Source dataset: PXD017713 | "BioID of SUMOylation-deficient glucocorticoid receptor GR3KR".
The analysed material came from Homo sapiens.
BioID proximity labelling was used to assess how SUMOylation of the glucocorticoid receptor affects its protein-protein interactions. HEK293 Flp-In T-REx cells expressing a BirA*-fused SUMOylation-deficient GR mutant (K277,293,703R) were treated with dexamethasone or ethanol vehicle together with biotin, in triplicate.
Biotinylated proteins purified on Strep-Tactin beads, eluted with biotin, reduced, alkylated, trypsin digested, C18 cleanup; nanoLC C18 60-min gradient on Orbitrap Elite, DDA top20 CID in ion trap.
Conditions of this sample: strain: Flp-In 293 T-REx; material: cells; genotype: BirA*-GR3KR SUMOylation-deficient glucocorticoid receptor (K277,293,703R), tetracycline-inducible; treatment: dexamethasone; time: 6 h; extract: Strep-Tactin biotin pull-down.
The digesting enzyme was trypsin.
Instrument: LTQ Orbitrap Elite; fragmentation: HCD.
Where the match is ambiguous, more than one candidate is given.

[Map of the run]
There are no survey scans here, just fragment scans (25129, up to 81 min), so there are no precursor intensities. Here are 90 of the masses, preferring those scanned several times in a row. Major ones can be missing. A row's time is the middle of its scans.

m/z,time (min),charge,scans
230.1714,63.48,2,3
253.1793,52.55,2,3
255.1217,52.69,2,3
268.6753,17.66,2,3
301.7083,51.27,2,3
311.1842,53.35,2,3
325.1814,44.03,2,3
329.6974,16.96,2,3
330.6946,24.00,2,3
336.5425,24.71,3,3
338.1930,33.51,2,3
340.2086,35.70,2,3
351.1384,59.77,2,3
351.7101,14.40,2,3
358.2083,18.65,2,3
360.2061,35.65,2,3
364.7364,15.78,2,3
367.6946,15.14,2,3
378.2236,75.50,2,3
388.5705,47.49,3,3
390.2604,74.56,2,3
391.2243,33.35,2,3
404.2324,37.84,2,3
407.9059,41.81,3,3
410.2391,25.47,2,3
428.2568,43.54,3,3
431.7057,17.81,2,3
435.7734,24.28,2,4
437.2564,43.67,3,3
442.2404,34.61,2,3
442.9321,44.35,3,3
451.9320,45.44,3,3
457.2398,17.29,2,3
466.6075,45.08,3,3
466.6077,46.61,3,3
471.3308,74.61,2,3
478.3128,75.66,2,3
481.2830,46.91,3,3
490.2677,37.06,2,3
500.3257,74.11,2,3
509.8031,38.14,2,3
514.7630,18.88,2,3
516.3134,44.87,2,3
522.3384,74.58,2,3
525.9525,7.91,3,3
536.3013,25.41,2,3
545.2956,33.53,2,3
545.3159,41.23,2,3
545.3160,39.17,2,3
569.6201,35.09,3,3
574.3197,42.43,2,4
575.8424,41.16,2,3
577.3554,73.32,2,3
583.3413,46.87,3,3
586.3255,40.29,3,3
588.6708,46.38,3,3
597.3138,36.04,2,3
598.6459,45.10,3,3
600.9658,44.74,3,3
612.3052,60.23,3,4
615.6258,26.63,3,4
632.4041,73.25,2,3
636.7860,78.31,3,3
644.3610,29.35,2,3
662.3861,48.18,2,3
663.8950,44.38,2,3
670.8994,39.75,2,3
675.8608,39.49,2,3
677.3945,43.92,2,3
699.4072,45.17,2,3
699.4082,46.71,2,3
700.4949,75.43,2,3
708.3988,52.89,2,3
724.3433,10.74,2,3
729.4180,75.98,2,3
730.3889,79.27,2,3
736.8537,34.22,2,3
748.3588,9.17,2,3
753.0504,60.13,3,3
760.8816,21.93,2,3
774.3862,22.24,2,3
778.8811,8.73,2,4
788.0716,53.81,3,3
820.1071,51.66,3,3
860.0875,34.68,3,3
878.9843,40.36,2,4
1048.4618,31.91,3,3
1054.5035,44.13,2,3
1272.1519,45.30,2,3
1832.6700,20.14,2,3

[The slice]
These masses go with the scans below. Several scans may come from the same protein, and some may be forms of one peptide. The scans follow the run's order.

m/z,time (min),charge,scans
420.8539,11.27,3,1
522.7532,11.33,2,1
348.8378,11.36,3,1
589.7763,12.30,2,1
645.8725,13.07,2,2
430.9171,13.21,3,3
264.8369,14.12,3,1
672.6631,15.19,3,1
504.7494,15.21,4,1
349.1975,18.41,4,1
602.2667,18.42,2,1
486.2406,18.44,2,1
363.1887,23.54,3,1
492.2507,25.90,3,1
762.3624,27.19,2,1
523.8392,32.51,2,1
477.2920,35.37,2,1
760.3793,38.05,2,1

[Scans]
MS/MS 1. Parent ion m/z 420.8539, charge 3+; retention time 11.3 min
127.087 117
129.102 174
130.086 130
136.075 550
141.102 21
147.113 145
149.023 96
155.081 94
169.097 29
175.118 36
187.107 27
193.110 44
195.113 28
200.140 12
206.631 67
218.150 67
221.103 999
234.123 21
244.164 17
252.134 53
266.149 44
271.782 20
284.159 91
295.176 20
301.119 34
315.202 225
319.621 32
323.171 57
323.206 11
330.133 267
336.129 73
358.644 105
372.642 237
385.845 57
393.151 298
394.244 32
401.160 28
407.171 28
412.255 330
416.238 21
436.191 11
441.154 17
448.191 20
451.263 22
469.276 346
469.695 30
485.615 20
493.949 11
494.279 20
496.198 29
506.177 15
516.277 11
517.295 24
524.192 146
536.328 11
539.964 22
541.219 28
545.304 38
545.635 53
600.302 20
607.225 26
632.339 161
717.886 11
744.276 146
Annotation: 129.102 y1-H2O, 130.086 y1-NH3, 136.075 imm. Y, 147.113 y1, 200.140 y2-H2O, 206.631 y4²⁺, 218.150 y2, 252.134 internal-GPP, 266.149 internal-PPA, 315.202 y3, 323.171 internal-GPPA, 394.244 y4-H2O, 412.255 y4, 441.154 b3, 469.276 y5, 632.339 y6
Peptide candidates:
1) (cam)-HMDGMYGPPAK	0.65
From: AT-rich interactive domain-containing protein 1B (ARID1B, Q8NFD5), if the peptide is right

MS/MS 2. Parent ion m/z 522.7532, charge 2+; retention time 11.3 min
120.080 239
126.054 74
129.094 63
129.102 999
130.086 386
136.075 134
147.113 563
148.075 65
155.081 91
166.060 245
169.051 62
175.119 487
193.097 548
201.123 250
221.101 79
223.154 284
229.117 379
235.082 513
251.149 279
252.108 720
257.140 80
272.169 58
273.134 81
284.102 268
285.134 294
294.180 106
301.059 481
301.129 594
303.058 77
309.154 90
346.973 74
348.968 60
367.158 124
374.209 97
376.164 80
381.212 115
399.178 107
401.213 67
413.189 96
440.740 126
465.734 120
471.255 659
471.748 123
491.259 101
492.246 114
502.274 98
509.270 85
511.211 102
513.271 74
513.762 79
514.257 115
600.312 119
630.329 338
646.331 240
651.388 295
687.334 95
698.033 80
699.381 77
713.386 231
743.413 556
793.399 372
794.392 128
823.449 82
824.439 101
Annotation: 120.080 imm. F, 129.102 y1-H2O, 130.086 y1-NH3, 147.113 y1, 235.082 b2-NH3, 252.108 b2, 294.180 y2, 367.158 b6-H2O²⁺, 376.164 b6²⁺, 381.212 y3, 399.178 b3, 413.189 internal-FHQ, 465.734 y7²⁺, 491.259 y4-H2O, 492.246 y4-NH3, 509.270 y4, 646.331 y5, 793.399 y6
Peptide candidates:
1) NHFHQSFK	0.99
From: E3 SUMO-protein ligase ZNF451 (ZNF451, Q9Y4E5)

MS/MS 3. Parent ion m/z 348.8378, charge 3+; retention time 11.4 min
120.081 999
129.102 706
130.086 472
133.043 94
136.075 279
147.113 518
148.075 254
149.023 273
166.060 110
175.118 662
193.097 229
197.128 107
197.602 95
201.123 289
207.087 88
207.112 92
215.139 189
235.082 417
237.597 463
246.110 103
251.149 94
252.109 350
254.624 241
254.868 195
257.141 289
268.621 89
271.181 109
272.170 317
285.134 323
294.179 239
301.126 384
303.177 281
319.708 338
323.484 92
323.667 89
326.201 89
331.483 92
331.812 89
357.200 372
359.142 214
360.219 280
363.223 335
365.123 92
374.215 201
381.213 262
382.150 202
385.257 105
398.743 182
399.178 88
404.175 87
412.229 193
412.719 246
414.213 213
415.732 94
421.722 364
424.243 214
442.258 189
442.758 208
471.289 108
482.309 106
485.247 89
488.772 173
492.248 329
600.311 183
Same neutral mass as scan 2, at another charge and at about the same time. Recurring here: scan 2's b2, b3, y1, y2 and y3.
Annotation: 120.081 imm. F, 129.102 y1-H2O, 130.086 y1-NH3, 147.113 y1, 235.082 b2-NH3, 252.109 b2, 268.621 b4²⁺, 294.179 y2, 323.667 y5²⁺, 381.213 y3, 382.150 b3-NH3, 399.178 b3, 492.248 y4-NH3
Peptide candidates:
1) NHFHQSFK	0.99
From: E3 SUMO-protein ligase ZNF451 (ZNF451, Q9Y4E5)

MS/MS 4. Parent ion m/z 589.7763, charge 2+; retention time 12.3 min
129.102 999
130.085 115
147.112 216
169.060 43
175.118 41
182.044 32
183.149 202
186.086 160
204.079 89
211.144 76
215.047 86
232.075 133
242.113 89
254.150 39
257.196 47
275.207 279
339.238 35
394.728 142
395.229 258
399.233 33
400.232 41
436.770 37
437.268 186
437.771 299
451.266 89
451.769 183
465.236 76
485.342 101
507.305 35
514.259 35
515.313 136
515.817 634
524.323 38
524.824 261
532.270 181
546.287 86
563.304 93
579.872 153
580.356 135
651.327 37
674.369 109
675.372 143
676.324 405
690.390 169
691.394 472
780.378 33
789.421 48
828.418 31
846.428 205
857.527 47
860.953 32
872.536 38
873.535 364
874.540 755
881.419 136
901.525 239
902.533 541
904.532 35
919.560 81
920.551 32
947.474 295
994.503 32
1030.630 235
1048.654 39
Annotation: 129.102 y1-H2O, 130.085 y1-NH3, 147.112 y1, 204.079 a2, 232.075 b2, 465.236 y11-H2O²⁺, 514.259 y6-H2O, 532.270 y6, 676.324 y8, 828.418 y10-H2O, 846.428 y10, 947.474 y11
Peptide candidates:
1) AC(cam)TGLSGPGSGSK	0.99
From: Protein capicua homolog (CIC, Q96RK0)

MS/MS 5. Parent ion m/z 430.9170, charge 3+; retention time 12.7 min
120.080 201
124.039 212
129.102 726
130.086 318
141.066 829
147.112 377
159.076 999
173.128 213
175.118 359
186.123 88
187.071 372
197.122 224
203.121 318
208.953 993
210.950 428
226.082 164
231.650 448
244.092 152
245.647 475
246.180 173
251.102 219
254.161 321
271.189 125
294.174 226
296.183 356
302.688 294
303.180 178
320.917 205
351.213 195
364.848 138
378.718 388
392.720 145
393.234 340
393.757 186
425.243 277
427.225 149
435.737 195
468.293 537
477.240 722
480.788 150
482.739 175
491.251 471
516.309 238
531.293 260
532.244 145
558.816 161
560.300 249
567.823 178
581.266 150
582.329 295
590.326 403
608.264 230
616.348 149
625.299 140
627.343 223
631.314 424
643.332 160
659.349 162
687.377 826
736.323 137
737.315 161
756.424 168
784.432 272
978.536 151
Annotation: 175.118 y1, 197.122 b3-NH3²⁺, 245.647 b4-NH3²⁺, 254.161 b4²⁺, 294.174 b5-NH3²⁺, 296.183 b2-NH3, 302.688 b5²⁺, 303.180 y3, 351.213 b6²⁺, 392.720 y8²⁺, 393.234 b3-NH3, 425.243 precursor-NH3³⁺, 477.240 y5, 558.816 b11²⁺, 567.823 y11²⁺, 590.326 y6, 687.377 y7, 784.432 y8, 978.536 y10
Peptide candidates:
1) RRPPPPLSSAGR	0.99
From: AT-rich interactive domain-containing protein 1B (ARID1B, Q8NFD5)

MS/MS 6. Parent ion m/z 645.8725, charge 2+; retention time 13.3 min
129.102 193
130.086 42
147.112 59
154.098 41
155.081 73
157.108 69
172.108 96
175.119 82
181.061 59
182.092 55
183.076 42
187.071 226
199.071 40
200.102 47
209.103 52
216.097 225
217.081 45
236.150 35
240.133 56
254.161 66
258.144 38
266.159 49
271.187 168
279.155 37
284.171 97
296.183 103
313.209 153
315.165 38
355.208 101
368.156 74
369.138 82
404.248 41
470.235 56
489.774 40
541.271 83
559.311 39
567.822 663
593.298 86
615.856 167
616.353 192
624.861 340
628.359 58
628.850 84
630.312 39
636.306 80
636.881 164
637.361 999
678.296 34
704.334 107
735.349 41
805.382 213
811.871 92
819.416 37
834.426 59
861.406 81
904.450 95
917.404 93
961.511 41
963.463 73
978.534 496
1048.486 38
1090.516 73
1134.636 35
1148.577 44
The same neutral mass as scan 5, in a different charge state. The peaks in common include scan 5's y1, y10 and y11²⁺.
Annotation: 157.108 y1-H2O, 175.119 y1, 216.097 internal-SAG, 296.183 b2-NH3, 313.209 b2, 489.774 y10²⁺, 559.311 y11-NH3²⁺, 567.822 y11²⁺, 637.361 precursor-NH3²⁺, 961.511 y10-NH3, 978.534 y10, 1134.636 y11
Peptide candidates:
1) RRPPPPLSSAGR	0.90
From: AT-rich interactive domain-containing protein 1B (ARID1B, Q8NFD5)

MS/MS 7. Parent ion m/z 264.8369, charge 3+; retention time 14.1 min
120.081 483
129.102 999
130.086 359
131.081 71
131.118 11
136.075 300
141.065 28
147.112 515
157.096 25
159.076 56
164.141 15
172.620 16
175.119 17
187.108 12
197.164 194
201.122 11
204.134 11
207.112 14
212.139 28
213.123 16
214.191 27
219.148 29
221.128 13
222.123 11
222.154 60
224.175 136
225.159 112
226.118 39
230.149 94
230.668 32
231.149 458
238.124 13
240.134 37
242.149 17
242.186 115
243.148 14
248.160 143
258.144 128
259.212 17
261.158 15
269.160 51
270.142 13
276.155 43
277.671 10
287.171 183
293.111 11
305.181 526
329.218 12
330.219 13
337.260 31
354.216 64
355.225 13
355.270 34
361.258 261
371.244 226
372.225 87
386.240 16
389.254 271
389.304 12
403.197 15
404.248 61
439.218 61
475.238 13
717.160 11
Annotation: 120.081 imm. F, 129.102 y1-H2O, 130.086 y1-NH3, 131.081 internal-GT-CO, 141.065 internal-GT-H2O, 147.112 y1, 157.096 internal-VG, 159.076 internal-GT, 214.191 a2, 224.175 b2-H2O, 225.159 b2-NH3, 230.149 y2-H2O, 240.134 internal-VGT-H2O, 242.186 b2, 248.160 y2, 258.144 internal-VGT, 261.158 internal-IF, 287.171 y3-H2O, 305.181 y3, 361.258 a3, 371.244 b3-H2O, 372.225 b3-NH3, 386.240 y4-H2O, 389.254 b3, 404.248 y4
Peptide candidates:
1) KIFVGTK	0.99
From: Small ribosomal subunit protein eS4, X isoform (RPS4X, P62701)

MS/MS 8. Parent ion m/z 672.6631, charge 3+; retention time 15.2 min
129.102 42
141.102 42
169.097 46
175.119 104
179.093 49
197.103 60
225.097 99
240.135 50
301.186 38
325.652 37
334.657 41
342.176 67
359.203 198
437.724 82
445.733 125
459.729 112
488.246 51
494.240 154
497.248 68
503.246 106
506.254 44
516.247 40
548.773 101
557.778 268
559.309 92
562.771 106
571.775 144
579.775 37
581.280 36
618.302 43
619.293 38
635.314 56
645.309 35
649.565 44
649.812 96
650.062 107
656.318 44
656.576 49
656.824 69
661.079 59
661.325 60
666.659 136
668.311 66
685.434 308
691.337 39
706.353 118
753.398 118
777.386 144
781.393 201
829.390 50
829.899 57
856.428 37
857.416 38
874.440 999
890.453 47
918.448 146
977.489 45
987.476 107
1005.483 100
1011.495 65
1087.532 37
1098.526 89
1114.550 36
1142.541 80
Annotation: 141.102 internal-PA-CO, 169.097 internal-PA, 175.119 y1, 197.103 internal-SH-CO, 225.097 internal-SH, 240.135 internal-PAA, 325.652 b6-H2O²⁺, 334.657 b6²⁺, 342.176 y3-NH3, 359.203 y3, 437.724 y8²⁺, 459.729 b8²⁺, 488.246 y4, 494.240 b9-H2O²⁺, 497.248 y9-H2O²⁺, 503.246 b9²⁺, 506.254 y9²⁺, 516.247 internal-PAAFE, 562.771 b10-H2O²⁺, 571.775 b10²⁺, 581.280 b5, 618.302 y11²⁺, 635.314 y5, 666.659 precursor-H2O³⁺, 668.311 b6, 691.337 b13²⁺, 706.353 y6, 753.398 a7, 777.386 y7, 781.393 b7, 829.390 b15²⁺, 829.899 b15²⁺+i, 856.428 y8-H2O, 857.416 y8-NH3, 874.440 y8, 890.453 a8, 918.448 b8, 977.489 a9, 987.476 b9-H2O, 1005.483 b9, 1011.495 y9, 1098.526 y10, 1114.550 a10, 1142.541 b10
Peptide candidates:
1) RAESHSLHSHPAAFEPSR	0.99
From: Genetic suppressor element 1 (GSE1, Q14687)

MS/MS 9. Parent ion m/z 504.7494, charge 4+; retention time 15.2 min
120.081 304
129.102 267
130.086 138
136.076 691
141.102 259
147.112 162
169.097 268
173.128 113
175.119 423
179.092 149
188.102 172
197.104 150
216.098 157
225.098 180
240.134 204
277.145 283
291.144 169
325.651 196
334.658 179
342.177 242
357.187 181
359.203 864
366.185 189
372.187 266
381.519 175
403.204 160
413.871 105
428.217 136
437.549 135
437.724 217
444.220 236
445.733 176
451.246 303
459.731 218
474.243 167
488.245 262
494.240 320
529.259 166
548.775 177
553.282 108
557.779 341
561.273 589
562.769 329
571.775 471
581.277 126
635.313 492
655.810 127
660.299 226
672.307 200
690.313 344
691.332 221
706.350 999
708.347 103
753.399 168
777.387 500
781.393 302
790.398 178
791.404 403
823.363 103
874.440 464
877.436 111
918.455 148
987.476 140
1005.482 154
The same neutral mass as scan 8, at another charge and at about the same time. The peaks in common include scan 8's y1, y3, y4, y5, y6, y7, y8 and y8²⁺.
Annotation: 120.081 imm. F, 141.102 internal-PA-CO, 169.097 internal-PA, 175.119 y1, 197.104 internal-SH-CO, 225.098 internal-SH, 240.134 internal-PAA, 291.144 b5²⁺, 325.651 b6-H2O²⁺, 334.658 b6²⁺, 342.177 y3-NH3, 357.187 b3, 359.203 y3, 381.519 b10³⁺, 413.871 b11³⁺, 437.549 b12³⁺, 437.724 y8²⁺, 444.220 b4, 459.731 b8²⁺, 488.245 y4, 494.240 b9-H2O²⁺, 553.282 a5, 562.769 b10-H2O²⁺, 571.775 b10²⁺, 581.277 b5, 635.313 y5, 691.332 b13²⁺, 706.350 y6, 753.399 a7, 777.387 y7, 781.393 b7, 874.440 y8, 918.455 b8, 987.476 b9-H2O, 1005.482 b9
Peptide candidates:
1) RAESHSLHSHPAAFEPSR	0.99
From: Genetic suppressor element 1 (GSE1, Q14687)

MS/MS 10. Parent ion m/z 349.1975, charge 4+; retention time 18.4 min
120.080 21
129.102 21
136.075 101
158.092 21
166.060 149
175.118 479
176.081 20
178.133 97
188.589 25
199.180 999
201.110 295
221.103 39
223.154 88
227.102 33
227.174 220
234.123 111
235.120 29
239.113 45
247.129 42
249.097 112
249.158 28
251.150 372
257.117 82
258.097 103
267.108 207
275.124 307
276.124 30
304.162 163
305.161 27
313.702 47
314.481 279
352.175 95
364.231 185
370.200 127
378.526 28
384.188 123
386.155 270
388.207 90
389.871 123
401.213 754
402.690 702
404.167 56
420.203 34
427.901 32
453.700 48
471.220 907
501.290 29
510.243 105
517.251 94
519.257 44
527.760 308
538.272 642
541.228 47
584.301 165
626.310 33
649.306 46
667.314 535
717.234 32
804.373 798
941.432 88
Annotation: 158.092 y1-NH3, 175.118 y1, 199.180 a2, 201.110 y3²⁺, 223.154 internal-LH-CO, 227.102 internal-PE, 227.174 b2, 235.120 internal-HP, 239.113 internal-HE-CO, 247.129 internal-HH-CO, 249.097 internal-HE-H2O, 251.150 internal-LH, 267.108 internal-HE, 275.124 internal-HH, 304.162 y2, 314.481 y7³⁺, 352.175 y8³⁺, 364.231 b6²⁺, 384.188 y3-NH3, 386.155 internal-HHE-H2O, 388.207 internal-LHH, 389.871 y9³⁺, 401.213 y3, 402.690 y6²⁺, 404.167 internal-HHE, 471.220 y7²⁺, 501.290 internal-LLHH, 517.251 internal-LHHE, 527.760 y8²⁺, 538.272 y4, 541.228 internal-HHEH, 584.301 y9²⁺, 649.306 y5-H2O, 667.314 y5, 804.373 y6, 941.432 y7
Peptide candidates:
1) LILLHHEHPER	0.99
From: AT-rich interactive domain-containing protein 1B (ARID1B, Q8NFD5)

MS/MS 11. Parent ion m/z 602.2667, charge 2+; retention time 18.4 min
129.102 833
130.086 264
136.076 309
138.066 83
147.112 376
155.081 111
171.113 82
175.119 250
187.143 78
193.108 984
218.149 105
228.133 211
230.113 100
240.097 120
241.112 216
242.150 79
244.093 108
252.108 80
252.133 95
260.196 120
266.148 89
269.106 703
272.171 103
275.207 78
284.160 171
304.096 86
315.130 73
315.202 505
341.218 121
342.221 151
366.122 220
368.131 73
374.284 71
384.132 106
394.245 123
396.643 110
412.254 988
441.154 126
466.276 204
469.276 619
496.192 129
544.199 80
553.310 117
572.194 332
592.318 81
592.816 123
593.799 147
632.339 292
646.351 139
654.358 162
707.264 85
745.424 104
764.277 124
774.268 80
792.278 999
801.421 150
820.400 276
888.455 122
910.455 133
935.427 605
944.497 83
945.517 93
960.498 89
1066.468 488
Annotation: 129.102 y1-H2O, 130.086 y1-NH3, 136.076 imm. Y, 147.112 y1, 155.081 internal-GP, 218.149 y2, 241.112 a2, 252.133 internal-GPP, 266.148 internal-PPA, 269.106 b2, 304.096 internal-MDG, 315.202 y3, 366.122 b3-H2O, 368.131 b6²⁺, 384.132 b3, 394.245 y4-H2O, 396.643 b7²⁺, 412.254 y4, 441.154 b4, 469.276 y5, 544.199 a5, 572.194 b5, 632.339 y6, 774.268 b7-H2O, 792.278 b7, 820.400 y8, 935.427 y9, 1066.468 y10
Peptide candidates:
1) HMDGMYGPPAK	0.99
From: AT-rich interactive domain-containing protein 1B (ARID1B, Q8NFD5)

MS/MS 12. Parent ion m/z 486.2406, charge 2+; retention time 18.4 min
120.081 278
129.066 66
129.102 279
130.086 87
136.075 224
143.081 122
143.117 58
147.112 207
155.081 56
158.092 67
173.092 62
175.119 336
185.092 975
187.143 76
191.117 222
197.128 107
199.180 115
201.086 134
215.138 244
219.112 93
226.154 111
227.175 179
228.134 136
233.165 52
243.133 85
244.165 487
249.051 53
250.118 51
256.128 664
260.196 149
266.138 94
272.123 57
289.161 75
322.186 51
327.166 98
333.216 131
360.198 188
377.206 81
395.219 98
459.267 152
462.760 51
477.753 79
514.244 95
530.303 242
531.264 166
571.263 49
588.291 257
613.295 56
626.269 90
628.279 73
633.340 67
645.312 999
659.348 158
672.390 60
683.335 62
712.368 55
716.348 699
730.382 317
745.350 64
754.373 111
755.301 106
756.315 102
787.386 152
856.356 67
Annotation: 129.066 internal-AG, 143.081 internal-AA, 155.081 internal-GP, 158.092 y1-NH3, 175.119 y1, 185.092 b2, 228.134 a3, 256.128 b3, 327.166 b4, 514.244 y4-NH3, 571.263 y5-NH3, 588.291 y5, 645.312 y6, 716.348 y7, 787.386 y8
Peptide candidates:
1) (ac)-AAAAGGPC(cam)VR	0.99
From: Nucleoporin NUP188 (NUP188, Q5SRE5)
Further peaks fit a co-eluting peptide: ELAEAVAGGR (2+), giving 243.133 b2, 289.161 y3, 360.198 y4, 459.267 y5, 530.303 y6, 659.348 y7, 730.382 y8

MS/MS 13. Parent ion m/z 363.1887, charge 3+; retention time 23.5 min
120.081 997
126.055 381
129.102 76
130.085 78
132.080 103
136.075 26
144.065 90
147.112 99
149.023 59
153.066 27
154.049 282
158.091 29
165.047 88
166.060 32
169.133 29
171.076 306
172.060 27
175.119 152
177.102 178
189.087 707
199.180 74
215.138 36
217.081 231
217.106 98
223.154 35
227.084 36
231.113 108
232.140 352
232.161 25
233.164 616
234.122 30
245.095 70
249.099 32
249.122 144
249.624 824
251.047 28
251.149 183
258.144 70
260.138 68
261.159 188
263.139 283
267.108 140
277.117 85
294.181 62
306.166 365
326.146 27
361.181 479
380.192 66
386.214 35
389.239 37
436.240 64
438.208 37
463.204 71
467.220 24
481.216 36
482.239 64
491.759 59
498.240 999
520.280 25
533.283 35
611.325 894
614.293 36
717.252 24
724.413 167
Annotation: 120.081 imm. F, 158.091 y1-NH3, 175.119 y1, 189.087 a2, 217.081 b2, 223.154 internal-LH-CO, 232.140 y2, 233.164 internal-FL-CO, 249.099 internal-HE-H2O, 249.122 internal-EF-CO, 249.624 y4²⁺, 251.149 internal-LH, 261.159 internal-FL, 267.108 internal-HE, 277.117 internal-EF, 306.166 y5²⁺, 361.181 y3, 380.192 internal-LHE, 436.240 y7²⁺, 481.216 y4-NH3, 491.759 y8-H2O²⁺, 498.240 y4, 611.325 y5, 724.413 y6
Peptide candidates:
1) SEFLLHEGR	0.99
From: AT-rich interactive domain-containing protein 1B (ARID1B, Q8NFD5)

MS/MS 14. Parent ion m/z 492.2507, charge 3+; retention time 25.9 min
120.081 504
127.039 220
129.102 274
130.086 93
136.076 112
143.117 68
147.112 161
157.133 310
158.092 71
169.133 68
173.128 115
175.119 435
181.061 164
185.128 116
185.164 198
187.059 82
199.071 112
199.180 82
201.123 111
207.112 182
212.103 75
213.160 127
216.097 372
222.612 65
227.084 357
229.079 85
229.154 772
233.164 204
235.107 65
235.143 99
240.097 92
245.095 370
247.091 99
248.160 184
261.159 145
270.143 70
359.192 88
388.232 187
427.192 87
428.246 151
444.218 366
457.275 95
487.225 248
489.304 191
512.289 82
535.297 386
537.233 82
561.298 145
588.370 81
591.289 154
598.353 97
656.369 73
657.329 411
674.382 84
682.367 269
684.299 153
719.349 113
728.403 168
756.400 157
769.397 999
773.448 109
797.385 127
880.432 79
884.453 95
Annotation: 120.081 imm. F, 158.092 y1-NH3, 175.119 y1, 222.612 y4²⁺, 235.107 b4-H2O²⁺, 427.192 y4-NH3, 444.218 y4, 487.225 b4, 591.289 y5, 657.329 b6, 719.349 y6, 728.403 a7, 756.400 b7, 884.453 b8
Peptide candidates:
1) RSQDLGVQFPGDR	0.99
From: Protein capicua homolog (CIC, Q96RK0)
Further peaks fit a co-eluting peptide: SQSFFAAAR (2+), giving 216.097 b2, 388.232 y4, 535.297 y5, 682.367 y6, 769.397 y7

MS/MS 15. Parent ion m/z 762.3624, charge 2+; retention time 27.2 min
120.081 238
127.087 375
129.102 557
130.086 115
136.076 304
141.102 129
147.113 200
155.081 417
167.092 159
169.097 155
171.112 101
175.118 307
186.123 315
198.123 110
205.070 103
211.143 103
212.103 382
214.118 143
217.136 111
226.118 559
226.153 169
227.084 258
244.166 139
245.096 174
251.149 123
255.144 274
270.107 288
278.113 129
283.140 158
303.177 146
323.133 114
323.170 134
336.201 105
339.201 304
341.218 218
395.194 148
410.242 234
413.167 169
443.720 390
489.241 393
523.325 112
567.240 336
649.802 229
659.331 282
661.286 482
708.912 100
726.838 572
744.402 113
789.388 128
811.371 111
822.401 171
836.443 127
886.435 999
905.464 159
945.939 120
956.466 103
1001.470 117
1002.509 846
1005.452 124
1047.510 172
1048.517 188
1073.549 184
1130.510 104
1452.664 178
Annotation: 141.102 a2, 169.097 b2, 175.118 y1, 198.123 a3, 226.118 b3, 303.177 y3, 323.170 b4, 395.194 y8²⁺, 413.167 internal-PAED, 443.720 y9²⁺, 489.241 y5, 567.240 internal-PGPAED, 649.802 y13²⁺, 661.286 y7, 726.838 y15²⁺, 789.388 y8, 886.435 y9, 1001.470 y10, 1130.510 y11, 1452.664 y15
Peptide candidates:
1) APGPAEDPKGDGEAGR	0.90
From: Protein capicua homolog (CIC, Q96RK0)

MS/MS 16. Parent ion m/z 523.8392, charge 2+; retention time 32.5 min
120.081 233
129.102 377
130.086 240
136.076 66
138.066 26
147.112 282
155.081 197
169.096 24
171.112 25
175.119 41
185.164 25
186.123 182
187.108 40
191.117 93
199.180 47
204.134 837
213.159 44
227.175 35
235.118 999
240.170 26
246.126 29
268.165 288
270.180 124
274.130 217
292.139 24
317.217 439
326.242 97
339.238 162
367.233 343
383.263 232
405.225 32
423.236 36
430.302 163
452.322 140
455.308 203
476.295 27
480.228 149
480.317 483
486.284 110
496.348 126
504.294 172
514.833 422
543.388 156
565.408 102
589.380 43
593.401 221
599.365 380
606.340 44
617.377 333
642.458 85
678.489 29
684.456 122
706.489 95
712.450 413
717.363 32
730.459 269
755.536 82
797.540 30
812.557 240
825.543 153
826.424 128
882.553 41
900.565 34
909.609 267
Annotation: 129.102 y1-H2O, 130.086 y1-NH3, 147.112 y1, 155.081 internal-PG, 171.112 internal-GL, 185.164 internal-LV-CO, 186.123 y2-H2O, 187.108 y2-NH3, 199.180 internal-LI-CO, 204.134 y2, 213.159 internal-LV, 227.175 internal-LI, 235.118 b2, 268.165 internal-PGL, 270.180 internal-GLV, 274.130 b3-H2O, 292.139 b3, 317.217 y3, 326.242 internal-LVL, 367.233 internal-PGLV, 383.263 internal-GLVL, 405.225 b4, 430.302 y4, 455.308 y9²⁺, 476.295 a5, 480.317 internal-PGLVL, 486.284 b5-H2O, 504.294 b5, 514.833 precursor-H2O²⁺, 543.388 y5, 589.380 a6, 593.401 internal-PGLVLI, 599.365 b6-H2O, 617.377 b6, 642.458 y6, 712.450 b7-H2O, 730.459 b7, 755.536 y7, 812.557 y8, 825.543 b8-H2O, 882.553 b9-H2O, 900.565 b9, 909.609 y9
Peptide candidates:
1) HPGLVLILGK	0.99
From: AT-rich interactive domain-containing protein 1B (ARID1B, Q8NFD5)

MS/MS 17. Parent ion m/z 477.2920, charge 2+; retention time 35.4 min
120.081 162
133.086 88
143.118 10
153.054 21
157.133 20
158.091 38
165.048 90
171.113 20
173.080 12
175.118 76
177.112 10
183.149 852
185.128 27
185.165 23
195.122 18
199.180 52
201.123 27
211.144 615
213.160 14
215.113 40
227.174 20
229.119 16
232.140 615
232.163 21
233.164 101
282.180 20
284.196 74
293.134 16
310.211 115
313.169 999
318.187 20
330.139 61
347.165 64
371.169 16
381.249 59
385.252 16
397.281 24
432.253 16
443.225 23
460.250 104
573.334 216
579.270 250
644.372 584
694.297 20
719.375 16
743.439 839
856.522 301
Annotation: 143.118 internal-VA-CO, 157.133 internal-AL-CO, 158.091 y1-NH3, 171.113 internal-VA, 175.118 y1, 183.149 a2, 185.128 internal-AL, 185.165 internal-LV-CO, 199.180 internal-LL-CO, 201.123 internal-LD-CO, 211.144 b2, 213.160 internal-LV, 215.113 y2-NH3, 227.174 internal-LL, 229.119 internal-LD, 232.140 y2, 284.196 internal-LVA, 310.211 b3, 330.139 y3-NH3, 347.165 y3, 381.249 b4, 397.281 internal-LVAL, 443.225 y4-NH3, 460.250 y4, 573.334 y5, 644.372 y6, 743.439 y7, 856.522 y8
Peptide candidates:
1) PLVALLDGR	0.99
From: C-terminal-binding protein 2 (CTBP2, P56545) (or a close relative)

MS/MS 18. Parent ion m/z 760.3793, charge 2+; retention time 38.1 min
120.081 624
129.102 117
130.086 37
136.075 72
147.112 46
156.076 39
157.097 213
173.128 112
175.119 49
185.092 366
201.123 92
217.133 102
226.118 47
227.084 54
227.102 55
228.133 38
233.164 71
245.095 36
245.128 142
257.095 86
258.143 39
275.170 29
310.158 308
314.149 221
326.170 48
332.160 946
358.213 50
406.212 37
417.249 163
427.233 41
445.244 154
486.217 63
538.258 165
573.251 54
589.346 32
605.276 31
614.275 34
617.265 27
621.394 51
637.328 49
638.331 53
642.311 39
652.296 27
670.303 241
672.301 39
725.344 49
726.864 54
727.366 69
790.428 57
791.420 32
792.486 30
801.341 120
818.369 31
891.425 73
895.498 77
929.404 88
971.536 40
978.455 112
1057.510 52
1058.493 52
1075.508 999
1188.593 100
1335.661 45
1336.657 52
Annotation: 120.081 imm. F, 129.102 y1-H2O, 130.086 y1-NH3, 147.112 y1, 157.097 a2, 185.092 b2, 217.133 internal-PF-CO, 245.128 internal-PF, 258.143 y2-NH3, 275.170 y2, 314.149 b3-H2O, 332.160 b3, 358.213 internal-PFL, 406.212 y3, 417.249 a4, 427.233 b4-H2O, 445.244 b4, 486.217 internal-MK(bio), 538.258 y7²⁺, 573.251 internal-SMK(bio), 614.275 internal-K(bio)MQ, 670.303 internal-PSMK(bio), 801.341 internal-PSMK(bio)M, 891.425 y5, 929.404 internal-PSMK(bio)MQ, 978.455 y6, 1075.508 y7, 1188.593 y8, 1335.661 y9, 1336.657 y9+i
Peptide candidates:
1) SPFLPSMK(bio)MQK	0.90
From: AT-rich interactive domain-containing protein 1B (ARID1B, Q8NFD5)

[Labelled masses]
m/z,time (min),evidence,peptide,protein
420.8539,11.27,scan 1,(cam)-HMDGMYGPPAK (uncertain),"ARID1B, if the peptide is right"
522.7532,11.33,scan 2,NHFHQSFK,ZNF451
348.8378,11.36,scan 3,NHFHQSFK,ZNF451
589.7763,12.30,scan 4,AC(cam)TGLSGPGSGSK,CIC
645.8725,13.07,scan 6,RRPPPPLSSAGR,ARID1B
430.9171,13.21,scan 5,RRPPPPLSSAGR,ARID1B
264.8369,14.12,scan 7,KIFVGTK,RPS4X
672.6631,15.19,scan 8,RAESHSLHSHPAAFEPSR,GSE1
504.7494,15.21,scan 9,RAESHSLHSHPAAFEPSR,GSE1
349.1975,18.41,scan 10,LILLHHEHPER,ARID1B
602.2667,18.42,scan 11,HMDGMYGPPAK,ARID1B
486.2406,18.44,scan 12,(ac)-AAAAGGPC(cam)VR,NUP188
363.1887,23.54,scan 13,SEFLLHEGR,ARID1B
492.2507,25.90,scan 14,RSQDLGVQFPGDR,CIC
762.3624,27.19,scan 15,APGPAEDPKGDGEAGR,CIC
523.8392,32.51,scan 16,HPGLVLILGK,ARID1B
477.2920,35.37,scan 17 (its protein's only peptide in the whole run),PLVALLDGR,CTBP2 (or a close relative) (rests on one peptide)
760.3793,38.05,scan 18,SPFLPSMK(bio)MQK,ARID1B

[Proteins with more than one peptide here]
- Scans 4, 14 and 15: 3 peptides of Protein capicua homolog (CIC, Q96RK0). These scans cover residues 7-19, 86-101 and 226-238 of its 2517 residues.
- Scans 5, 6, 10, 11, 13, 16 and 18: 6 peptides of AT-rich interactive domain-containing protein 1B (ARID1B, Q8NFD5). These scans cover residues 1445-1455, 1642-1652, 1914-1925, 2038-2058 and 2283-2291 of its 2319 residues. Scan 1 may belong here too.